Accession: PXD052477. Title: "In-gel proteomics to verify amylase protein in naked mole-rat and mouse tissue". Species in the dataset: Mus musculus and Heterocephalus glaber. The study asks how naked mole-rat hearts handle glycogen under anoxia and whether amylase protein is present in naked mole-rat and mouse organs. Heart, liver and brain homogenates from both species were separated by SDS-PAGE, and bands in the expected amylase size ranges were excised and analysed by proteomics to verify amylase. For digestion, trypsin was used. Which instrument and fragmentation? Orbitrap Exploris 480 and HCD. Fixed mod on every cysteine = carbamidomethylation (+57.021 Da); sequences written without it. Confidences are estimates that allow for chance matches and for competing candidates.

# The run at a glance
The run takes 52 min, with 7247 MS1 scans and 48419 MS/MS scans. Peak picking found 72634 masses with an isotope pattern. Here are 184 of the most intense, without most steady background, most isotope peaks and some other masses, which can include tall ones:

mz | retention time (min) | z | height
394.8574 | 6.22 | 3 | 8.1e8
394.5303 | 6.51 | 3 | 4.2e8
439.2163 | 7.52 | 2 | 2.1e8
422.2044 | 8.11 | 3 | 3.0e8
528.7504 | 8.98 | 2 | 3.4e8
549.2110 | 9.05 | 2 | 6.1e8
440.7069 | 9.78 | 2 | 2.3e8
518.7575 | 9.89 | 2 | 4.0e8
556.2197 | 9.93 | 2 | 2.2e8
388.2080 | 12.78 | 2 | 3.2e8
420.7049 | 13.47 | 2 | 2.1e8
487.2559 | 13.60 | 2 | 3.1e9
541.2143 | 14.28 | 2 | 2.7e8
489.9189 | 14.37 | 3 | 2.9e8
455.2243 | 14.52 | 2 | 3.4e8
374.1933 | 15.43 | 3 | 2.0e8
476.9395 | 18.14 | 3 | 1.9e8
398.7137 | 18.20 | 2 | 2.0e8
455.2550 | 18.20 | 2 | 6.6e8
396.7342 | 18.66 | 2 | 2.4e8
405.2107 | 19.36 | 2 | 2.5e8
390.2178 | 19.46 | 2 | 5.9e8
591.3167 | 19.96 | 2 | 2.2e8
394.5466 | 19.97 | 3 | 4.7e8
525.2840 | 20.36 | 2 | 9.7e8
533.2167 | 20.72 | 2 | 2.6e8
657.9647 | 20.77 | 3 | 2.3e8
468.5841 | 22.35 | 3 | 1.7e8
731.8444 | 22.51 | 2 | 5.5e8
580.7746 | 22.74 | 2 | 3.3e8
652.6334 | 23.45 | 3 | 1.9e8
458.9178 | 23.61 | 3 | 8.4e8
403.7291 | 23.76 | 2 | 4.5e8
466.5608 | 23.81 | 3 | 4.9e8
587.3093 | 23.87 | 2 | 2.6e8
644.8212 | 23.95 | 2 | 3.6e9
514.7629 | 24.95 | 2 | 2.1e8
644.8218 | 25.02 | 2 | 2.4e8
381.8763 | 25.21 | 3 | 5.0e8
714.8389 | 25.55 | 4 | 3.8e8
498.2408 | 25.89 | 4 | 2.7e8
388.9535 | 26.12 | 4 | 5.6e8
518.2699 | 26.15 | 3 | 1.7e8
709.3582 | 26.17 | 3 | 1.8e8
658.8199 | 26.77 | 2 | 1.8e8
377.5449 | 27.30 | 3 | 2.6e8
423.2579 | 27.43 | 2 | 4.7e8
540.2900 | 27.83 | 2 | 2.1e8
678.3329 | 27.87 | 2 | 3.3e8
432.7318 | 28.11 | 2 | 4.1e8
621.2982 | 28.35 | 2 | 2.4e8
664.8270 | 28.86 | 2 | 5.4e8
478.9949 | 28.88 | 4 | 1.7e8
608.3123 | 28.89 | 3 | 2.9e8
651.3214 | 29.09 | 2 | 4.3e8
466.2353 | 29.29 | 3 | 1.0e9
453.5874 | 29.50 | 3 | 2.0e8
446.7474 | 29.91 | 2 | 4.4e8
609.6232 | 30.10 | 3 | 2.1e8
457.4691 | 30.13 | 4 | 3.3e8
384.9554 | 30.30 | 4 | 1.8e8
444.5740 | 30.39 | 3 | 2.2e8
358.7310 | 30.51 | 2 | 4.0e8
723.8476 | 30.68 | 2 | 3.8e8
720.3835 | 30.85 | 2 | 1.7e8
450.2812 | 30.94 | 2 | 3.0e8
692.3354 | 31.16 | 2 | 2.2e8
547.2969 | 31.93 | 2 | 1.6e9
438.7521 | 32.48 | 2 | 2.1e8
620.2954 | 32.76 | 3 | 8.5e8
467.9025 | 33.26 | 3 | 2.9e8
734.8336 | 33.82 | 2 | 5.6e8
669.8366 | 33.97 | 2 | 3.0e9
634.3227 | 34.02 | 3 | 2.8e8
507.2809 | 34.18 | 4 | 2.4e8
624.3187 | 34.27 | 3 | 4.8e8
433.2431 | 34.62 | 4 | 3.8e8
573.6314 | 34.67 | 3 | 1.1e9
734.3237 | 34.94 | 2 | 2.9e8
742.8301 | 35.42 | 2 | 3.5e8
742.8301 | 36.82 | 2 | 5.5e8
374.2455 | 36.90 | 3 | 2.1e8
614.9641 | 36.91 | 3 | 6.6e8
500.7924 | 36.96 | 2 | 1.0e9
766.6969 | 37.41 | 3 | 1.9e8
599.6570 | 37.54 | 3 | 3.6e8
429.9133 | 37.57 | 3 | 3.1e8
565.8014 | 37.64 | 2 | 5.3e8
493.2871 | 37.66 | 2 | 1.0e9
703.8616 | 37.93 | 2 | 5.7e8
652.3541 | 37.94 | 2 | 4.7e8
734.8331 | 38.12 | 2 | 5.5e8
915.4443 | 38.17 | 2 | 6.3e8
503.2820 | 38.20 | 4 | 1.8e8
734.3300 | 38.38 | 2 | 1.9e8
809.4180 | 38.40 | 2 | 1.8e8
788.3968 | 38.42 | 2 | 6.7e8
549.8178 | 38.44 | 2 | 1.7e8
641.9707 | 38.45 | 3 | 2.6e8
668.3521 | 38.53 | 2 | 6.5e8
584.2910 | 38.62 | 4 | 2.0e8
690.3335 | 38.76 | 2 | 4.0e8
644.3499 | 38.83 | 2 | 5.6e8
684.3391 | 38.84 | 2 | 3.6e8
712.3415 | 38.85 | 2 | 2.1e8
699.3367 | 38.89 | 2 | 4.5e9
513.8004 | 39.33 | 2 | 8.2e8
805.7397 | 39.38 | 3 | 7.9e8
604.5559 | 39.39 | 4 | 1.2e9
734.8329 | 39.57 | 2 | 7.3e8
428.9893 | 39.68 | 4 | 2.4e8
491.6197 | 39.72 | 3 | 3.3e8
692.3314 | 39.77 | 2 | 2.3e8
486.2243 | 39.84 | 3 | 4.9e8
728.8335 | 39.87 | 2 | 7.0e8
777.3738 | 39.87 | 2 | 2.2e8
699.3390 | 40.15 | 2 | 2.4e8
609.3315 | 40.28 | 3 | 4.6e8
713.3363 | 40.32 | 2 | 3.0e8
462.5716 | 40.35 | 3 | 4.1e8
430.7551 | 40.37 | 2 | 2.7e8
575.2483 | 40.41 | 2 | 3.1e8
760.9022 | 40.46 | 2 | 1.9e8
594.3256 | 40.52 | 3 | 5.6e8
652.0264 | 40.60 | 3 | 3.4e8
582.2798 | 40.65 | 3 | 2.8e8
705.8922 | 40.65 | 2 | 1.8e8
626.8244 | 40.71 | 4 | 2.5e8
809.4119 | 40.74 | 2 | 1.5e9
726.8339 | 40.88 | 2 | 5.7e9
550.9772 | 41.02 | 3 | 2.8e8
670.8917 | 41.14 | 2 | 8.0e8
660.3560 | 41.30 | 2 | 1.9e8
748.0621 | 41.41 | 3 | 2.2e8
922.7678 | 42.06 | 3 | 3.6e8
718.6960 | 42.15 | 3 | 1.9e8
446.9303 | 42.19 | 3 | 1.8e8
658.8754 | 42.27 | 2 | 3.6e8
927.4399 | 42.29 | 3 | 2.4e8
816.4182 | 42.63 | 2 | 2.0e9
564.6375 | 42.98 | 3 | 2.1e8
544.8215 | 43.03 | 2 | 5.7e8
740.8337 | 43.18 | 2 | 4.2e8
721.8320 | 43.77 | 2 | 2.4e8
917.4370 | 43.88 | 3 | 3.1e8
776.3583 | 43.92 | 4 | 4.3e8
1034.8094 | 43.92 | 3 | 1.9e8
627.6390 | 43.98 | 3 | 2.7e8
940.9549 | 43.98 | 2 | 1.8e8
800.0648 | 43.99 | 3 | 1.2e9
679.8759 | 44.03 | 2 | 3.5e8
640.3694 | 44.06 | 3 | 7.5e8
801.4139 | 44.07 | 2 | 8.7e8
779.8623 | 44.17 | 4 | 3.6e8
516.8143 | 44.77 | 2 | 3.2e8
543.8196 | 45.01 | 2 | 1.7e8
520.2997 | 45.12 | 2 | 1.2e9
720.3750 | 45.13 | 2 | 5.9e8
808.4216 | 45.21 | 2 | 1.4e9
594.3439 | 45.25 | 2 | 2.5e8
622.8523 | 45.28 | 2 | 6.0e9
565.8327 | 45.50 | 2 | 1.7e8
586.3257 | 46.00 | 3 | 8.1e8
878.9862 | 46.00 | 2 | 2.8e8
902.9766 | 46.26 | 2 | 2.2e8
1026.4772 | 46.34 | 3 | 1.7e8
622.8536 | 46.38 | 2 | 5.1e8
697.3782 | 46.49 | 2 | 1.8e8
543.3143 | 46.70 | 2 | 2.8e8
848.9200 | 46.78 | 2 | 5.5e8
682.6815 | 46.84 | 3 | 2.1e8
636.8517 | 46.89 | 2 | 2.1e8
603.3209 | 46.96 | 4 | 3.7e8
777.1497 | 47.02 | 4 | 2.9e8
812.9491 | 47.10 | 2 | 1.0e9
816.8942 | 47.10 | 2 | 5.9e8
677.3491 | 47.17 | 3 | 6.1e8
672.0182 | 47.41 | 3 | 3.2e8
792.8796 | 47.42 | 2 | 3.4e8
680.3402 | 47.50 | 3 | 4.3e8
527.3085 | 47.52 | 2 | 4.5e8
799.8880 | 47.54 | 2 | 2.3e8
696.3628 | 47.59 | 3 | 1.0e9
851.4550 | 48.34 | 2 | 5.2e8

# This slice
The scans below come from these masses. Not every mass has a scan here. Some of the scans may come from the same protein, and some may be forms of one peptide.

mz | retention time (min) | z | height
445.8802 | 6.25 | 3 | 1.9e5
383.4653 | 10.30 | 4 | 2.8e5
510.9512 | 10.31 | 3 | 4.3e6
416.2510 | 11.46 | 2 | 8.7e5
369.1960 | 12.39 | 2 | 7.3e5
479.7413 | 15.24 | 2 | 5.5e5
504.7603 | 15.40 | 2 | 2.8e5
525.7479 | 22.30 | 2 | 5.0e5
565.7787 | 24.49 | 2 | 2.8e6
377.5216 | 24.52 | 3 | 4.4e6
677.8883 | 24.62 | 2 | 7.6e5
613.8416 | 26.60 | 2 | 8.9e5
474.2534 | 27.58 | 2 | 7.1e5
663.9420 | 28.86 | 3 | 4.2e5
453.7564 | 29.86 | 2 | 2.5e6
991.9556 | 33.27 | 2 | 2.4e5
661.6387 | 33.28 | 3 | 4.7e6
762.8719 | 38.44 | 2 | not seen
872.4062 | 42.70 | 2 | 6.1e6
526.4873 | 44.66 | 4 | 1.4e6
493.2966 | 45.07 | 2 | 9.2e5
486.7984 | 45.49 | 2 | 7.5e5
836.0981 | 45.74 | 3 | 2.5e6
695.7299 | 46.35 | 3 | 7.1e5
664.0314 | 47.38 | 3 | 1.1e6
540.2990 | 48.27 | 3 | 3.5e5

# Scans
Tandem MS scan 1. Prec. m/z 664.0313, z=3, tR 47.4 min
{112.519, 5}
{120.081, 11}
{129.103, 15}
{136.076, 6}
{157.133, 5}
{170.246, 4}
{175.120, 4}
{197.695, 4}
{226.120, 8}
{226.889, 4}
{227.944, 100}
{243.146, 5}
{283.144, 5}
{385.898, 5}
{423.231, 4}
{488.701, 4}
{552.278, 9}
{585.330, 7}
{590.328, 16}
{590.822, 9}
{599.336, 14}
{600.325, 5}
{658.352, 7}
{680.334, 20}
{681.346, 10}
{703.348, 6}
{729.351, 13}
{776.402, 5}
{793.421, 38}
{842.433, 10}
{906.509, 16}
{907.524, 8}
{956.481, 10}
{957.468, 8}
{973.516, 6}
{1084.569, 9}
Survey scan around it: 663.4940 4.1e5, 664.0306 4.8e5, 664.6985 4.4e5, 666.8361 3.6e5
Proposed peptide: SGARVEELNKLIQEFTR (prob. 0.99)
Peak identities: 120.081 imm. F | 175.120 y1 | 243.146 int. NK | 423.231 y3 | 552.278 y4 | 590.328 b11-H2O++ | 590.822 b11-NH3++ | 599.336 b11++ | 658.352 precursor-NH3+++ | 680.334 y5 | 729.351 b7 | 776.402 y6-NH3 | 793.421 y6 | 842.433 b8 | 906.509 y7 | 956.481 b9 | 1084.569 b10

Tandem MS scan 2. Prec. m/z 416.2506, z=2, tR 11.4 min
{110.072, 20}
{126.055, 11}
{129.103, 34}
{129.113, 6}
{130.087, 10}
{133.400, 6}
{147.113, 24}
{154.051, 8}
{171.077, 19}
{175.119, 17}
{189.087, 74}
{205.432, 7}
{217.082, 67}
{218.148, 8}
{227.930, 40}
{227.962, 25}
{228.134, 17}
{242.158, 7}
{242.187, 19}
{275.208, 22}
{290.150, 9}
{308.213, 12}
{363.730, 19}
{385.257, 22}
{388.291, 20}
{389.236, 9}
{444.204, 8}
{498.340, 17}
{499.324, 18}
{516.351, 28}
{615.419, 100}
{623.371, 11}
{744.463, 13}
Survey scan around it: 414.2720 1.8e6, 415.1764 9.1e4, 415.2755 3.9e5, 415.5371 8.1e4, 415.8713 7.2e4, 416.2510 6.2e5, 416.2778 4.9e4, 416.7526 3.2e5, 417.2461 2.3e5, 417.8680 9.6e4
Proposed peptide: SEVQLKK (prob. 0.98)
Peak identities: 129.103 y1-H2O | 130.087 y1-NH3 | 147.113 y1 | 189.087 a2 | 217.082 b2 | 228.134 int. VQ | 242.187 int. LK | 275.208 y2 | 308.213 y5++ | 363.730 y6-H2O++ | 388.291 y3 | 498.340 y4-H2O | 499.324 y4-NH3 | 516.351 y4 | 615.419 y5 | 744.463 y6

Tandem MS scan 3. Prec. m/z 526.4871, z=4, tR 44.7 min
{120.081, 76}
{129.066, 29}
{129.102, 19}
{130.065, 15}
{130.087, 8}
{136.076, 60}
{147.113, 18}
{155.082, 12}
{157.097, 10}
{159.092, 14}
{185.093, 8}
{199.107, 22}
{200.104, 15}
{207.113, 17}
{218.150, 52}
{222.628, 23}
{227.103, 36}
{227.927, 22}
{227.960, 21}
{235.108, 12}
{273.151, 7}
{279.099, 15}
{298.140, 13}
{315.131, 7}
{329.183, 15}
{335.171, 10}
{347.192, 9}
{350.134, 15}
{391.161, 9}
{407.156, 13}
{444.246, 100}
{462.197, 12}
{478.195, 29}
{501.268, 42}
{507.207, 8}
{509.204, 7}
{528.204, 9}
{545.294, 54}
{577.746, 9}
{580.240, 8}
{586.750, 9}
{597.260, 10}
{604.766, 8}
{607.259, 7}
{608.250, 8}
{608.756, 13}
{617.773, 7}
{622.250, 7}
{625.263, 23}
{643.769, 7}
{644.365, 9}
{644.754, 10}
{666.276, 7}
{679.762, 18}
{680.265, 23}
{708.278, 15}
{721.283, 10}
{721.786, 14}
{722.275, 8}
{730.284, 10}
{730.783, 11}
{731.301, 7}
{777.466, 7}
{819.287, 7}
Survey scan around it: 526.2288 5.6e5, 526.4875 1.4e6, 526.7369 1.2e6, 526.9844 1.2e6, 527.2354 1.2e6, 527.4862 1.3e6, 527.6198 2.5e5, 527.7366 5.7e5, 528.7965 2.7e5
Proposed peptide: not identified

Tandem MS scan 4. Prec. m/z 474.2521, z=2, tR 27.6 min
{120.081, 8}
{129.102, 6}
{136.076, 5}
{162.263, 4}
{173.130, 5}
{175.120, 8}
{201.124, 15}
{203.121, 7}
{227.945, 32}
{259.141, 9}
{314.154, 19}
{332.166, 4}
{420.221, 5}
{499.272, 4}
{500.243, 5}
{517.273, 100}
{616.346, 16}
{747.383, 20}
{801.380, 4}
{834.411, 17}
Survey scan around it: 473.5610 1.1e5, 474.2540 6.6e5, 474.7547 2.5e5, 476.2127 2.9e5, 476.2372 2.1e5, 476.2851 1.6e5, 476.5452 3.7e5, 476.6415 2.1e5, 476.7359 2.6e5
Proposed peptide: LSMVPSSAR (prob. 0.99)
Peak identities: 173.130 a2 | 175.120 y1 | 201.124 b2 | 259.141 y5++ | 314.154 b3-H2O | 332.166 b3 | 420.221 y4 | 499.272 y5-H2O | 500.243 y5-NH3 | 517.273 y5 | 616.346 y6 | 747.383 y7 | 834.411 y8

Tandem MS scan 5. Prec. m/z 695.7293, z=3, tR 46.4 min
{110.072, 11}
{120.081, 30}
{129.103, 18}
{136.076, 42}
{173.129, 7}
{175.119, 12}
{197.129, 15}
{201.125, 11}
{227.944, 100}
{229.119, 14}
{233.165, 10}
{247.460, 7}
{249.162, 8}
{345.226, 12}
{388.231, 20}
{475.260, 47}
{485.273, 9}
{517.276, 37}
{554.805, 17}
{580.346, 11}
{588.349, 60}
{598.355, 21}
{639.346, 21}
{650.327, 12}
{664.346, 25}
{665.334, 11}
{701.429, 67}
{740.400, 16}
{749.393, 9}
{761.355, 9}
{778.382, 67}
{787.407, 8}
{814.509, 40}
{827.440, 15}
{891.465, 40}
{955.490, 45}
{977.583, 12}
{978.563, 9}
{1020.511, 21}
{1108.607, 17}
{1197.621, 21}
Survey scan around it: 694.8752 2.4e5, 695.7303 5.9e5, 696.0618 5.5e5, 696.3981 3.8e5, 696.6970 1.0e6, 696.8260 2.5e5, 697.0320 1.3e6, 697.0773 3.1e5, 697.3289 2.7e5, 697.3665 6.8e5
Proposed peptide: LDQKLPVANEYLLLSGGVR (prob. 0.99)
Peak identities: 136.076 imm. Y | 175.119 y1 | 197.129 int. PV | 201.125 a2 | 229.119 b2 | 388.231 y4 | 475.260 y5 | 485.273 b4 | 554.805 b10++ | 580.346 b5-H2O | 588.349 y6 | 598.355 b5 | 701.429 y7 | 814.509 y8 | 977.583 y9 | 1108.607 b10

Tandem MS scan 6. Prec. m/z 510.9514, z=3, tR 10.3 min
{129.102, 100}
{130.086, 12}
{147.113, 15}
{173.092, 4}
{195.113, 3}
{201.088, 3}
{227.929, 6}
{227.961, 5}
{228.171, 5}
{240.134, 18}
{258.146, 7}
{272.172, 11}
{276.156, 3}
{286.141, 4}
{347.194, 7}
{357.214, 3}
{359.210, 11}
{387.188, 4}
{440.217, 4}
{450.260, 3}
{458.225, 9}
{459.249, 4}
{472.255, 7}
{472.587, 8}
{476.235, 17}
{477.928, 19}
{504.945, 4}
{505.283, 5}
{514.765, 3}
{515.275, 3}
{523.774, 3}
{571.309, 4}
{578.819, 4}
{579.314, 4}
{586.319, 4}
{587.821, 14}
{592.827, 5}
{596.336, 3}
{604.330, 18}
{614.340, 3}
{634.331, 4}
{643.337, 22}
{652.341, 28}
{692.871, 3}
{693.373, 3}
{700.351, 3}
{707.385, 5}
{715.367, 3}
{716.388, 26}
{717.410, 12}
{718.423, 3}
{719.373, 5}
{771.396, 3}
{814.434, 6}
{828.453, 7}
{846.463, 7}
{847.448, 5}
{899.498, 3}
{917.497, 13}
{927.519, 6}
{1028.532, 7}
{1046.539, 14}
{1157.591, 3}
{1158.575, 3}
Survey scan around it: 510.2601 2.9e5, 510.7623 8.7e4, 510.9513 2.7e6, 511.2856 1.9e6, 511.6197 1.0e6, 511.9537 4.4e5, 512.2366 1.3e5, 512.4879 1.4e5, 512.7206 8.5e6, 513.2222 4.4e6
Proposed peptide: KELENTVLELSQK (prob. 0.90)
Peak identities: 129.102 y1-H2O | 130.086 y1-NH3 | 147.113 y1 | 173.092 y3-NH3++ | 240.134 b2-H2O | 258.146 b2 | 359.210 y6++ | 450.260 y8-H2O++ | 458.225 int. LENT | 504.945 precursor-H2O+++ | 505.283 precursor-NH3+++ | 586.319 y5-H2O | 604.330 y5 | 692.871 b12++ | 693.373 y12-NH3++ | 715.367 b6 | 717.410 y6 | 814.434 b7 | 927.519 b8

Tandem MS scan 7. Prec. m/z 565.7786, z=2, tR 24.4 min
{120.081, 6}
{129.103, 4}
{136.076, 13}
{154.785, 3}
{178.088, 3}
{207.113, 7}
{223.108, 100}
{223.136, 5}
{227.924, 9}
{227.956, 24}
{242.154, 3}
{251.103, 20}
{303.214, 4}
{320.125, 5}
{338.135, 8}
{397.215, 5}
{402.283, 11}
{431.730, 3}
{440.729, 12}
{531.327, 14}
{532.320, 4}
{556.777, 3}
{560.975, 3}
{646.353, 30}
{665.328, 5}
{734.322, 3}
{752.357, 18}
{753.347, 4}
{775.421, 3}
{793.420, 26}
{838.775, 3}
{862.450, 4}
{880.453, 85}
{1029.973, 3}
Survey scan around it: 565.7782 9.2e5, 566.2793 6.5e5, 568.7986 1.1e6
Proposed peptide: SYSFDEVRK (prob. 0.99)
Peak identities: 120.081 imm. F | 129.103 y1-H2O | 136.076 imm. Y | 223.108 a2 | 251.103 b2 | 303.214 y2 | 320.125 b3-H2O | 338.135 b3 | 397.215 y6++ | 402.283 y3 | 431.730 y7-H2O++ | 440.729 y7++ | 531.327 y4 | 556.777 precursor-H2O++ | 646.353 y5 | 793.420 y6 | 862.450 y7-H2O | 880.453 y7

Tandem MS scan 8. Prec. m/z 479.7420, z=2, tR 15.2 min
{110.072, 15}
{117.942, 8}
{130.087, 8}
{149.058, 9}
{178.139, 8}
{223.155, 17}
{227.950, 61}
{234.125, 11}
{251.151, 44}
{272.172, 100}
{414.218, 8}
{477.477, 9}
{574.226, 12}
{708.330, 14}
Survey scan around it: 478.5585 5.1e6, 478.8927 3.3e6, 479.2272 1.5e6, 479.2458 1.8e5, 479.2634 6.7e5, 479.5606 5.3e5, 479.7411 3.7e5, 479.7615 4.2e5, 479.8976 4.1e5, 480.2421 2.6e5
Proposed peptide: LHYGTDPR (prob. 0.90)
Peak identities: 110.072 imm. H | 223.155 a2 | 251.151 b2 | 272.172 y2 | 414.218 b3 | 708.330 y6

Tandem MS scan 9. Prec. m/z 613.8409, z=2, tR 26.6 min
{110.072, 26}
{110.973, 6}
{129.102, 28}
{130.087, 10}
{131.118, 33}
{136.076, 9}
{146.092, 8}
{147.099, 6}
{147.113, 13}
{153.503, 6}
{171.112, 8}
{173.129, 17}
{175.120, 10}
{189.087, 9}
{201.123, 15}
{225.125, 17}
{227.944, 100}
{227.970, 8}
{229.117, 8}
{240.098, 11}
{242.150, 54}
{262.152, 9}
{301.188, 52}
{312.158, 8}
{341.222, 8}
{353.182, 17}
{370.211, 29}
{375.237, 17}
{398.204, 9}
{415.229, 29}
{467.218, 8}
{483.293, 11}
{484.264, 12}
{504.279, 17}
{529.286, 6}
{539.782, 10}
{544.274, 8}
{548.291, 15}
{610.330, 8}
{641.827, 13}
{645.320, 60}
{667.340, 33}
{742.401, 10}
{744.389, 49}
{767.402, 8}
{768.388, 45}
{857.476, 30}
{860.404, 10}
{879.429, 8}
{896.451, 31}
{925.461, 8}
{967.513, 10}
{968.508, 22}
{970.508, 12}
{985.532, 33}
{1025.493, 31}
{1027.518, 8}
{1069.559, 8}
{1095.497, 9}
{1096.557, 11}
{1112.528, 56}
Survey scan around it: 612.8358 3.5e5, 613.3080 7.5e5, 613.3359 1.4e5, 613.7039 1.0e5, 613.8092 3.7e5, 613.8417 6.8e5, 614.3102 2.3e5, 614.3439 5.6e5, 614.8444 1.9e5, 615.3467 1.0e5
Proposed peptide: LQQLVTENPGK (prob. 0.99)
Peak identities: 129.102 y1-H2O | 130.087 y1-NH3 | 147.113 y1 | 173.129 int. VT-CO | 201.123 int. VT | 225.125 b2-NH3 | 242.150 b2 | 301.188 y3 | 353.182 b3-NH3 | 370.211 b3 | 398.204 y4-NH3 | 415.229 y4 | 483.293 b4 | 484.264 y9-H2O++ | 544.274 y5 | 548.291 y10-H2O++ | 645.320 y6 | 744.389 y7 | 857.476 y8 | 967.513 y9-H2O | 968.508 y9-NH3 | 985.532 y9 | 1096.557 y10-NH3

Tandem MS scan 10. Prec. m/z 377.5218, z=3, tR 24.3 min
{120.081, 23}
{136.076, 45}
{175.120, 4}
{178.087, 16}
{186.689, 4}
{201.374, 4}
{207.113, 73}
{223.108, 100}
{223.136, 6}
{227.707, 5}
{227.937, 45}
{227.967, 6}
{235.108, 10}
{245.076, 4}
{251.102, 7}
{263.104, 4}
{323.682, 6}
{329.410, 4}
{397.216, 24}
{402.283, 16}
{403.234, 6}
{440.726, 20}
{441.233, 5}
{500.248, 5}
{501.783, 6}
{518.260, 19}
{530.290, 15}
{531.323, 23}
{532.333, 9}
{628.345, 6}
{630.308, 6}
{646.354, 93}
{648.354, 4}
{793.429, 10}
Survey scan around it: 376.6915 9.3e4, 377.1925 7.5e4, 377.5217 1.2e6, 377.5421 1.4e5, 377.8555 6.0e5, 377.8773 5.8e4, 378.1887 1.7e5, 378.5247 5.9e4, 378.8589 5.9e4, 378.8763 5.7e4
Same neutral mass as scan 7, in a different charge state and at about the same time. Recurring here: scan 7's b2, y3, y4, y5, y6, y6++ and y7++.
Proposed peptide: SYSFDEVRK (prob. 0.99)
Peak identities: 120.081 imm. F | 136.076 imm. Y | 207.113 int. SF-CO | 223.108 a2 | 235.108 int. SF | 245.076 int. DE | 251.102 b2 | 263.104 int. FD | 323.682 y5++ | 397.216 y6++ | 402.283 y3 | 440.726 y7++ | 500.248 int. DEVR | 531.323 y4 | 628.345 y5-H2O | 646.354 y5 | 793.429 y6

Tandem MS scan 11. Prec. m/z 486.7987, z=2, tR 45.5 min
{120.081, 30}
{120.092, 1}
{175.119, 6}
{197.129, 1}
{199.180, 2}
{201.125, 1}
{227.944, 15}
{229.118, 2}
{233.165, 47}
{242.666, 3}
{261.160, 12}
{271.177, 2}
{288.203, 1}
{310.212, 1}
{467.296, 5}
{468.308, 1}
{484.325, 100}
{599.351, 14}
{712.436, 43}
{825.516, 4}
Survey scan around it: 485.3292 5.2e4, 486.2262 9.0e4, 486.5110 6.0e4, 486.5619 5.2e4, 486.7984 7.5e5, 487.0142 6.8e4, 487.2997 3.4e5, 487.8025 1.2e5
Proposed peptide: FLLEVPVR (prob. 0.85)
Peak identities: 120.081 imm. F | 175.119 y1 | 197.129 int. VP | 201.125 int. EV-CO | 229.118 int. EV | 233.165 a2 | 261.160 b2 | 599.351 y5 | 712.436 y6 | 825.516 y7

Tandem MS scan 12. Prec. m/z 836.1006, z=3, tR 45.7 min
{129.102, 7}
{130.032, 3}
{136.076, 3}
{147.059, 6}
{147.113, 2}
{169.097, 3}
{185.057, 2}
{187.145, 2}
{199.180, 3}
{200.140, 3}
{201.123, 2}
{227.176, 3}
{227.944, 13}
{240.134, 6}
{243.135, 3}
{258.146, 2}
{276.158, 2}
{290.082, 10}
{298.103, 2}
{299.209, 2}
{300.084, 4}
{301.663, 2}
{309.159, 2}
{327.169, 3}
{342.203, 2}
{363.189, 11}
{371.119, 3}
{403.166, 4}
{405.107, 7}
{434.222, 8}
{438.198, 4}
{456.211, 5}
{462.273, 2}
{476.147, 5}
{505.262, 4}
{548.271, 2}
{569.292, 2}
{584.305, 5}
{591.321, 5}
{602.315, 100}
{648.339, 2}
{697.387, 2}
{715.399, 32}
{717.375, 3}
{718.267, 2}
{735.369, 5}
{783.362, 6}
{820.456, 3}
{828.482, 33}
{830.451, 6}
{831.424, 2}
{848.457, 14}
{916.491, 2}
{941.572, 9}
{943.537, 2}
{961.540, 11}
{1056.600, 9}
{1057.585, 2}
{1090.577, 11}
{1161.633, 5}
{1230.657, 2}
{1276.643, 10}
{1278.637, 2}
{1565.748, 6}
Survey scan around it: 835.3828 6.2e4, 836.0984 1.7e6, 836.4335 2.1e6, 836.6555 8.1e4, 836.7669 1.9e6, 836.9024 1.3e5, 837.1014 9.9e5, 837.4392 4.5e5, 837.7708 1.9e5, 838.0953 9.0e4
Proposed peptide: EVYQKIETVN(+0.98)KSWNALAAPSEK (prob. 0.50); or EVYQKIETVNKSWN(+0.98)ALAAPSEK (prob. 0.25)
Peak identities for the first candidate: 129.102 y1-H2O | 136.076 imm. Y | 147.113 y1 | 201.123 a2 | 240.134 int. AAP | 258.146 y2-H2O | 276.158 y2 | 301.663 y6++ | 327.169 int. AAPS | 363.189 y3 | 584.305 y6-H2O | 602.315 y6 | 648.339 b5 | 697.387 y7-H2O | 715.399 y7 | 1090.577 b9

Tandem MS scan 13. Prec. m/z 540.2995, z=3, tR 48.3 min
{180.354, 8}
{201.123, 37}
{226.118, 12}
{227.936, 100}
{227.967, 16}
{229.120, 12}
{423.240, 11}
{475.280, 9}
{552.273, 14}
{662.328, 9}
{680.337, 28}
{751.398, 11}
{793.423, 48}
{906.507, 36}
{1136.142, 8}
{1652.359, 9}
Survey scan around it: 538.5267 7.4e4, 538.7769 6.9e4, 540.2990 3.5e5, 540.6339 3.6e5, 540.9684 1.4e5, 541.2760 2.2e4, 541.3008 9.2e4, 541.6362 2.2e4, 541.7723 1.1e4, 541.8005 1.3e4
Relative to scan 1, this peptide measures about 371.20 Da lighter. Shared peaks include scan 1's y3, y4, y5, y6 and y7.
Proposed peptide: VEELNKLIQEFTR (prob. 0.99)
Peak identities: 201.123 a2 | 229.120 b2 | 423.240 y3 | 552.273 y4 | 662.328 y5-H2O | 680.337 y5 | 751.398 y12-H2O++ | 793.423 y6 | 906.507 y7

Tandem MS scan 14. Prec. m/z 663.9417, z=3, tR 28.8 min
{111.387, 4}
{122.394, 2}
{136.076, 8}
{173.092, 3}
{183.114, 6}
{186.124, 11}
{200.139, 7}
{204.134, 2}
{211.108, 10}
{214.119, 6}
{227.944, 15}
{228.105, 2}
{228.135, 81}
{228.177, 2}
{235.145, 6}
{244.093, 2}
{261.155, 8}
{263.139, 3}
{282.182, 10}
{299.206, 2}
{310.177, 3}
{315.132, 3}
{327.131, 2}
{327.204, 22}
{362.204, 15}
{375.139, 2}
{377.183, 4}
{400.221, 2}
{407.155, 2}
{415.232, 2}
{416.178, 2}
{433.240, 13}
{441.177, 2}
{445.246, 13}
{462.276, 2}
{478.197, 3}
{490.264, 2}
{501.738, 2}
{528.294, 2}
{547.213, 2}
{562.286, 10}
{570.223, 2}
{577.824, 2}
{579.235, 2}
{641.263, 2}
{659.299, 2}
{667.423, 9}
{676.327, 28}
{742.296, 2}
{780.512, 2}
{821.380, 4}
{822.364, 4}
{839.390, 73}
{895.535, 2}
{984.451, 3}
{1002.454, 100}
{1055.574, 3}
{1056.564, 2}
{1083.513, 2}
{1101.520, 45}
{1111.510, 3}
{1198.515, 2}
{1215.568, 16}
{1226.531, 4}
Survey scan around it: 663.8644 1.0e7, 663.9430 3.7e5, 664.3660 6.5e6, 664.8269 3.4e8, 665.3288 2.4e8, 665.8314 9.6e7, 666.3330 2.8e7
Proposed peptide: unidentified
Several fragments fit a peptide of similar m/z: INVYYNEATGGK [z=2] - 204.134 y2 | 228.135 b2 | 261.155 y3 | 327.204 b3 | 362.204 y4 | 433.240 y5 | 490.264 b4 | 562.286 y6 | 676.327 y7 | 839.390 y8 | 1002.454 y9 | 1101.520 y10 | 1215.568 y11

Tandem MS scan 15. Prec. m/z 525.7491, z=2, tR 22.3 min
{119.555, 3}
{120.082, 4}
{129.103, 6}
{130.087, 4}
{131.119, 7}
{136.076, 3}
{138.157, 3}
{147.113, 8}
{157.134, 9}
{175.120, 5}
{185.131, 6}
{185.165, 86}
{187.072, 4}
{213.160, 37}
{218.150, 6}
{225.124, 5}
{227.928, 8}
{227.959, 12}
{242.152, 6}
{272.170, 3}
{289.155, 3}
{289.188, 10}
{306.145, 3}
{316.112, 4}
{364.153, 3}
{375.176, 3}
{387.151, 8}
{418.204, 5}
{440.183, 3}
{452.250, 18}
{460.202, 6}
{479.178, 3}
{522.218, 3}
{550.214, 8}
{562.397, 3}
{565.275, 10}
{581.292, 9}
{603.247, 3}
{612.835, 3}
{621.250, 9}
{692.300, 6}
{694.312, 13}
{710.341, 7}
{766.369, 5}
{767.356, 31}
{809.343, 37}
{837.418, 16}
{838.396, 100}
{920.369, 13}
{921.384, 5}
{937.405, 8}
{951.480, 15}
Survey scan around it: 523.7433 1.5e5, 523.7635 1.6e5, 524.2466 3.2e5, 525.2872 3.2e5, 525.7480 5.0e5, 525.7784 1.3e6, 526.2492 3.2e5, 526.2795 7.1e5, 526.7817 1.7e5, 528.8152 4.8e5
Proposed peptide: LQDEFENR (prob. 0.95)
Peak identities: 120.082 imm. F | 175.120 y1 | 225.124 b2-NH3 | 242.152 b2 | 418.204 y3 | 460.202 y7-H2O++ | 565.275 y4 | 694.312 y5 | 809.343 y6 | 920.369 y7-NH3 | 937.405 y7
Probably co-isolated: VLAGQEYAAK [z=2] - 147.113 y1 | 213.160 b2 | 218.150 y2 | 289.188 y3 | 452.250 y4 | 581.292 y5 | 837.418 y8

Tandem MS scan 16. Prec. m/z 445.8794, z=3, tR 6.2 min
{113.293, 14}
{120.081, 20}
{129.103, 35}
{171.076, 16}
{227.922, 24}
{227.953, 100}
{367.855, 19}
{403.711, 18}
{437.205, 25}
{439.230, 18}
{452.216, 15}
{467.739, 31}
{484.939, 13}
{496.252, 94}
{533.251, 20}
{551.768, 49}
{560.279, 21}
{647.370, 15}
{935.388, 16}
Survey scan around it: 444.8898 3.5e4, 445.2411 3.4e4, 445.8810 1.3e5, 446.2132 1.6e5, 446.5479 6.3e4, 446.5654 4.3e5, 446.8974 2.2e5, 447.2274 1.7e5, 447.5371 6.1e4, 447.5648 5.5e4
Proposed peptide: ESQGGATSTEGRR (prob. 0.90)
Peak identities: 403.711 y7++ | 439.230 y8++ | 467.739 y9++ | 496.252 y10++ | 551.768 y11-NH3++ | 560.279 y11++

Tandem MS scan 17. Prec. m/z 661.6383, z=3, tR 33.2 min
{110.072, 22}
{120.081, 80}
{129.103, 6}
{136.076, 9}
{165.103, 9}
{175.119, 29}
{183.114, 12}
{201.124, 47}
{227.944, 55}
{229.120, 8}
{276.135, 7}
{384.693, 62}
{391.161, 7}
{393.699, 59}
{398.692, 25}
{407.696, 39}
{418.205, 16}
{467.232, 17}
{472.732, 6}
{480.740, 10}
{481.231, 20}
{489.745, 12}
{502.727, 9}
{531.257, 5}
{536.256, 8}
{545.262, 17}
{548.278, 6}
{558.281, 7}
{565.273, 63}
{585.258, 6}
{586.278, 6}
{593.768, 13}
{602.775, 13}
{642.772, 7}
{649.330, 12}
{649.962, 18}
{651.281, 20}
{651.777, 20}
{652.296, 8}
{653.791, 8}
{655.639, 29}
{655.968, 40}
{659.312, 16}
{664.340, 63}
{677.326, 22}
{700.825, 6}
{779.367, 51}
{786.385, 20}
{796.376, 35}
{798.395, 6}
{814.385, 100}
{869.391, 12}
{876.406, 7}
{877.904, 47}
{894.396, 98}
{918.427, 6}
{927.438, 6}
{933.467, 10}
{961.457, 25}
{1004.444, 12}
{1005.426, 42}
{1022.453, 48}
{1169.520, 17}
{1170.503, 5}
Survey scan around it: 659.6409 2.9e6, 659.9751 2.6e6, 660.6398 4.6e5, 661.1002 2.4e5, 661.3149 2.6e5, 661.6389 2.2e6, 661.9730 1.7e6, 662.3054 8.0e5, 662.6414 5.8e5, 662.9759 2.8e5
Proposed peptide: EVYREHFQDDVFNER (prob. 0.99)
Peak identities: 110.072 imm. H | 120.081 imm. F | 136.076 imm. Y | 175.119 y1 | 201.124 a2 | 229.120 b2 | 276.135 int. FQ | 391.161 int. FQD | 398.692 b6-H2O++ | 407.696 b6++ | 418.205 y3 | 481.231 b7++ | 502.727 y8-H2O++ | 531.257 b4-NH3 | 536.256 b8-H2O++ | 545.262 b8++ | 548.278 b4 | 565.273 y4 | 585.258 y9++ | 586.278 int. YREH | 593.768 b9-H2O++ | 602.775 b9++ | 649.330 a5 | 651.281 b10-H2O++ | 651.777 b10-NH3++ | 653.791 y10++ | 655.639 precursor-H2O+++ | 655.968 precursor-NH3+++ | 659.312 b5-H2O | 664.340 y5 | 677.326 b5 | 700.825 b11-H2O++ | 779.367 y6 | 786.385 a6 | 796.376 y12++ | 814.385 b6 | 869.391 y13-NH3++ | 877.904 y13++ | 894.396 y7 | 918.427 y14-H2O++ | 927.438 y14++ | 961.457 b7 | 1004.444 y8-H2O | 1005.426 y8-NH3 | 1022.453 y8 | 1169.520 y9

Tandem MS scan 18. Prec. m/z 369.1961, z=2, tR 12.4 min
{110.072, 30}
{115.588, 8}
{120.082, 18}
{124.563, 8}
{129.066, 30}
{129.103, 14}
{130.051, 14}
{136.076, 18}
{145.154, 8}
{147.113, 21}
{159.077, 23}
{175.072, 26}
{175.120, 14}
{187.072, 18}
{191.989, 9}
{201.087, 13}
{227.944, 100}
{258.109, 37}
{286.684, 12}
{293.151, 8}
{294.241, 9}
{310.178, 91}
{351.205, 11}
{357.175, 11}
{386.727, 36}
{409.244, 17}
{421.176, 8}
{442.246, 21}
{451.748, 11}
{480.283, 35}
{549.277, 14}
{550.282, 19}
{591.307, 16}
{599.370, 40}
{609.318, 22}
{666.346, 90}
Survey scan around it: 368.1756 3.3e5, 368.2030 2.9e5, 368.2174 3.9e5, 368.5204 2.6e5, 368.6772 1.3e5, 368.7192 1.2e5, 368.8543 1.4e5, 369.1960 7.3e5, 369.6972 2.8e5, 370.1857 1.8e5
Proposed peptide: AGEAVYK (prob. 0.99)
Peak identities: 129.066 b2 | 129.103 y1-H2O | 136.076 imm. Y | 147.113 y1 | 159.077 int. GE-CO | 187.072 int. GE | 201.087 int. EA | 258.109 b3 | 293.151 y2-NH3 | 310.178 y2 | 357.175 int. GEAV | 409.244 y3 | 480.283 y4 | 591.307 y5-H2O | 609.318 y5 | 666.346 y6

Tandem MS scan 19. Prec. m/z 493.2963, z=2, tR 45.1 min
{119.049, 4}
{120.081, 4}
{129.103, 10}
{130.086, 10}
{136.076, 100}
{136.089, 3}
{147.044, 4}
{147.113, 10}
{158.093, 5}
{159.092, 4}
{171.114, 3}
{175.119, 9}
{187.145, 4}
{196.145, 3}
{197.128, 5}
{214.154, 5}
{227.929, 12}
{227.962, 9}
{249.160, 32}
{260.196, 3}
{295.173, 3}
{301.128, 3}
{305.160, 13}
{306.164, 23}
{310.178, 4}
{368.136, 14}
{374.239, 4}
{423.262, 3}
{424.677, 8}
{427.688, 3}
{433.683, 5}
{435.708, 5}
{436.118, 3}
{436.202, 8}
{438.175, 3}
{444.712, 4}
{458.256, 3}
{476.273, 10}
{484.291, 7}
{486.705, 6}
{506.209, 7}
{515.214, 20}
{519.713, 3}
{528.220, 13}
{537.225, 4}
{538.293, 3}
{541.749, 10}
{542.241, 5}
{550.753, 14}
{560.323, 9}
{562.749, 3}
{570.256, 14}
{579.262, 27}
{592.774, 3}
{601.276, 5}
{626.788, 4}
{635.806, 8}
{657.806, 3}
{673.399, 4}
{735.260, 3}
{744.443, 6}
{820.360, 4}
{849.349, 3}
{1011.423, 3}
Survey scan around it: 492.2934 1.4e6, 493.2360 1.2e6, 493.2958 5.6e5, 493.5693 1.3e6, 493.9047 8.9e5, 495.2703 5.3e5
Proposed peptide: QLALWNLK (prob. 0.90)
Peak identities: 129.103 y1-H2O | 130.086 y1-NH3 | 147.113 y1 | 159.092 imm. W | 214.154 a2 | 260.196 y2 | 295.173 b3-H2O | 374.239 y3 | 484.291 precursor-H2O++ | 560.323 y4 | 673.399 y5 | 744.443 y6

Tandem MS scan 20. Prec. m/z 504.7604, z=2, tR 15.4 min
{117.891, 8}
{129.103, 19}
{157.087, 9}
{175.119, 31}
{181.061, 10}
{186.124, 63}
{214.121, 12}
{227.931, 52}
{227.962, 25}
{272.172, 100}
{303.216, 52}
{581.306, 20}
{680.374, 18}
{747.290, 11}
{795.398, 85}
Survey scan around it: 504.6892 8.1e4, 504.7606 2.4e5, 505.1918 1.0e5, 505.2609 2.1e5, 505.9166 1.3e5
Proposed peptide: NVDVYDKR (prob. 0.99)
Peak identities: 175.119 y1 | 186.124 a2 | 214.121 b2 | 303.216 y2 | 581.306 y4 | 680.374 y5 | 795.398 y6

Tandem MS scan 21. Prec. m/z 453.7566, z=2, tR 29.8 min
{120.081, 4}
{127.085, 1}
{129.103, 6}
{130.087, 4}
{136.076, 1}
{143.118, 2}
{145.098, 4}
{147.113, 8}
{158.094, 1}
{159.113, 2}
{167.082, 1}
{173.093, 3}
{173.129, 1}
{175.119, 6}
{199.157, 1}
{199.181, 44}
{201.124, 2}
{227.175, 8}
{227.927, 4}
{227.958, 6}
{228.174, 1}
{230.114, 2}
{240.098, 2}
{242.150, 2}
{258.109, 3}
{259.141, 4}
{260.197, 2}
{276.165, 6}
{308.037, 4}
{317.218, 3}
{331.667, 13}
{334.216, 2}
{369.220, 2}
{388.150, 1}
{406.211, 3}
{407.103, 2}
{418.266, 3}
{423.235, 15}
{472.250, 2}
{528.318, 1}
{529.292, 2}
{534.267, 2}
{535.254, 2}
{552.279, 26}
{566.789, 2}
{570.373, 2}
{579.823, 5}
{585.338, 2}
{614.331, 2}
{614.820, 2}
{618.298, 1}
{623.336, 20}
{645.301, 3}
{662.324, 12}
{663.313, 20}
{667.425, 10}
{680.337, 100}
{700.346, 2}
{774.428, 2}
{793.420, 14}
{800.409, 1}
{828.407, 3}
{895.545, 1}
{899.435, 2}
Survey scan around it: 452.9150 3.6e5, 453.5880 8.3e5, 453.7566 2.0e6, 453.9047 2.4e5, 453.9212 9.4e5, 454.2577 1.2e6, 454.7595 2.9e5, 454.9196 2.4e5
Against scan 13, this peptide measures about 712.38 Da lighter. Recurring here: scan 13's y3, y4, y5 and y6.
Proposed peptide: LIQEFTR (prob. 0.99)
Peak identities: 120.081 imm. F | 158.094 y1-NH3 | 175.119 y1 | 199.181 a2 | 227.175 b2 | 230.114 int. QE-CO | 240.098 int. QE-H2O | 242.150 int. IQ | 258.109 int. QE | 259.141 y2-NH3 | 276.165 y2 | 331.667 y5-H2O++ | 406.211 y3-NH3 | 423.235 y3 | 534.267 y4-H2O | 535.254 y4-NH3 | 552.279 y4 | 662.324 y5-H2O | 663.313 y5-NH3 | 680.337 y5 | 793.420 y6

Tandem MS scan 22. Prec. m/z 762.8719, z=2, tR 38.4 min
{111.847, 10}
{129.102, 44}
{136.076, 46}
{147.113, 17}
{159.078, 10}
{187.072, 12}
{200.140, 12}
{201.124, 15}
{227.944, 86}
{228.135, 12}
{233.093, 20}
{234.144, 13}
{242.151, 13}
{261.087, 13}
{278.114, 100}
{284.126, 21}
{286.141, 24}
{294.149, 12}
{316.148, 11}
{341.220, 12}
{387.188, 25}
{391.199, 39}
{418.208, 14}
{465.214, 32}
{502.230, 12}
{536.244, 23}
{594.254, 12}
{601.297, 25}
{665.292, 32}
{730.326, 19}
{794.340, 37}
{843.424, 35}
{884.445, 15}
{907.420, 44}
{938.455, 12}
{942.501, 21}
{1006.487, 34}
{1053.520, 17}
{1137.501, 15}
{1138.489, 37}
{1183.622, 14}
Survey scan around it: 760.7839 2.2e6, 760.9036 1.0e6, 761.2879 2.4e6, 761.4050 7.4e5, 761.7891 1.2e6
Proposed peptide: YNLQVLEAEGNM(+15.99)K (prob. 0.99)
Peak identities: 129.102 y1-H2O | 136.076 imm. Y | 147.113 y1 | 159.078 int. EG-CO | 187.072 int. EG | 200.140 int. NL-CO | 228.135 int. NL | 242.151 int. LQ | 261.087 b2-NH3 | 278.114 b2 | 294.149 y2 | 341.220 int. LQV | 391.199 b3 | 465.214 y4 | 502.230 b4-NH3 | 594.254 y5 | 601.297 b5-NH3 | 665.292 y6 | 794.340 y7 | 843.424 b7-NH3 | 907.420 y8 | 1006.487 y9

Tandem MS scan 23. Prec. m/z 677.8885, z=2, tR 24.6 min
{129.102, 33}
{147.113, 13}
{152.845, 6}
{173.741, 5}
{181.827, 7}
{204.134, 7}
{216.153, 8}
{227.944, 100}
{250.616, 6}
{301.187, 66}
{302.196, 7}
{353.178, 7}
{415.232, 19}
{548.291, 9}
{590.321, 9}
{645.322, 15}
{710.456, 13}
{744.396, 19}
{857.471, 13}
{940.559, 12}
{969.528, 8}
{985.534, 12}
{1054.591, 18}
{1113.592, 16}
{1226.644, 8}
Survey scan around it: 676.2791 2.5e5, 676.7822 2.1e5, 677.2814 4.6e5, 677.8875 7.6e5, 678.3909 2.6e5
Compared with scan 9, the neutral mass is about 128.10 Da heavier. Shared peaks include that scan's y1, y3, y4, y6, y7, y8 and y9.
Proposed peptide: KLQQLVTENPGK (prob. 0.99)
Peak identities: 129.102 y1-H2O | 147.113 y1 | 204.134 y2 | 301.187 y3 | 415.232 y4 | 548.291 y10-H2O++ | 645.322 y6 | 710.456 b6 | 744.396 y7 | 857.471 y8 | 985.534 y9 | 1054.591 b9 | 1113.592 y10

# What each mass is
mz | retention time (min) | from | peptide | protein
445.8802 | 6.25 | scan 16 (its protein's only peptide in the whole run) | ESQGGATSTEGRR | Spart (rests on one peptide)
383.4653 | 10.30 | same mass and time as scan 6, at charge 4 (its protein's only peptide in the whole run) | KELENTVLELSQK | Golga4 (rests on one peptide)
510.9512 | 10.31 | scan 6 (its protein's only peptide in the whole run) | KELENTVLELSQK | Golga4 (rests on one peptide)
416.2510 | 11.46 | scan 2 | SEVQLKK | Mb21d2
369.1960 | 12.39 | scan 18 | AGEAVYK | Flad1
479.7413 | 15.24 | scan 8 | LHYGTDPR | Flad1
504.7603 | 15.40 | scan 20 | NVDVYDKR | Eif4g2
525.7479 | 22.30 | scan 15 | LQDEFENR | Eif4g2
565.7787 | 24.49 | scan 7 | SYSFDEVRK | Nampt
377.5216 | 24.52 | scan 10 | SYSFDEVRK | Nampt
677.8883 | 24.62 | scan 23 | KLQQLVTENPGK | Mb21d2
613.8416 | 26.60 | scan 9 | LQQLVTENPGK | Mb21d2
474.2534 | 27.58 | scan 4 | LSMVPSSAR | Flad1
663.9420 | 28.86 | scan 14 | not assigned | -
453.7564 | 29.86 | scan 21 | LIQEFTR | Mb21d2
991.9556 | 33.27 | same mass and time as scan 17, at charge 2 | EVYREHFQDDVFNER | Nampt
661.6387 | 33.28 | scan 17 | EVYREHFQDDVFNER | Nampt
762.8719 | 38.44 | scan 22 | YNLQVLEAEGNM(+15.99)K | Flad1
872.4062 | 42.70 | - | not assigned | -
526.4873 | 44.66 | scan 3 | not assigned | -
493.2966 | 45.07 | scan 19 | QLALWNLK | Coronin (G5AWZ4)
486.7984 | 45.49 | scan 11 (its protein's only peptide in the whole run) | FLLEVPVR | Kctd17 (rests on one peptide)
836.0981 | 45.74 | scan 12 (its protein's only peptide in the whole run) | EVYQKIETVN(+0.98)KSWNALAAPSEK (only a guess) | Aco1, if the peptide is right (rests on one peptide)
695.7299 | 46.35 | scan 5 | LDQKLPVANEYLLLSGGVR | Mb21d2
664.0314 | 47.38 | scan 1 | SGARVEELNKLIQEFTR | Mb21d2
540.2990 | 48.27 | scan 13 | VEELNKLIQEFTR | Mb21d2

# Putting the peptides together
- Scans 1, 2, 5, 9, 13, 21 and 23: 7 peptides of Nucleotidyltransferase MB21D2 (Mb21d2, D3Z742, Mus musculus). These scans cover residues 29-45, 76-94, 294-300 and 457-468 of its 491 residues.
- Scans 4, 8, 18 and 22: 4 peptides of FAD synthase (Flad1, Q8R123, Mus musculus). These scans cover residues 125-141, 267-273 and 361-373 of its 492 residues.
- Scans 7, 10 and 17: 2 peptides of Nicotinamide phosphoribosyltransferase (Nampt, Q99KQ4, Mus musculus). These scans cover residues 85-99 and 470-478 of its 491 residues.
- Scans 15 and 20: 2 peptides of Eukaryotic translation initiation factor 4 gamma 2 (Eif4g2, Q62448, Mus musculus). These scans cover residues 171-178 and 181-188 of its 906 residues.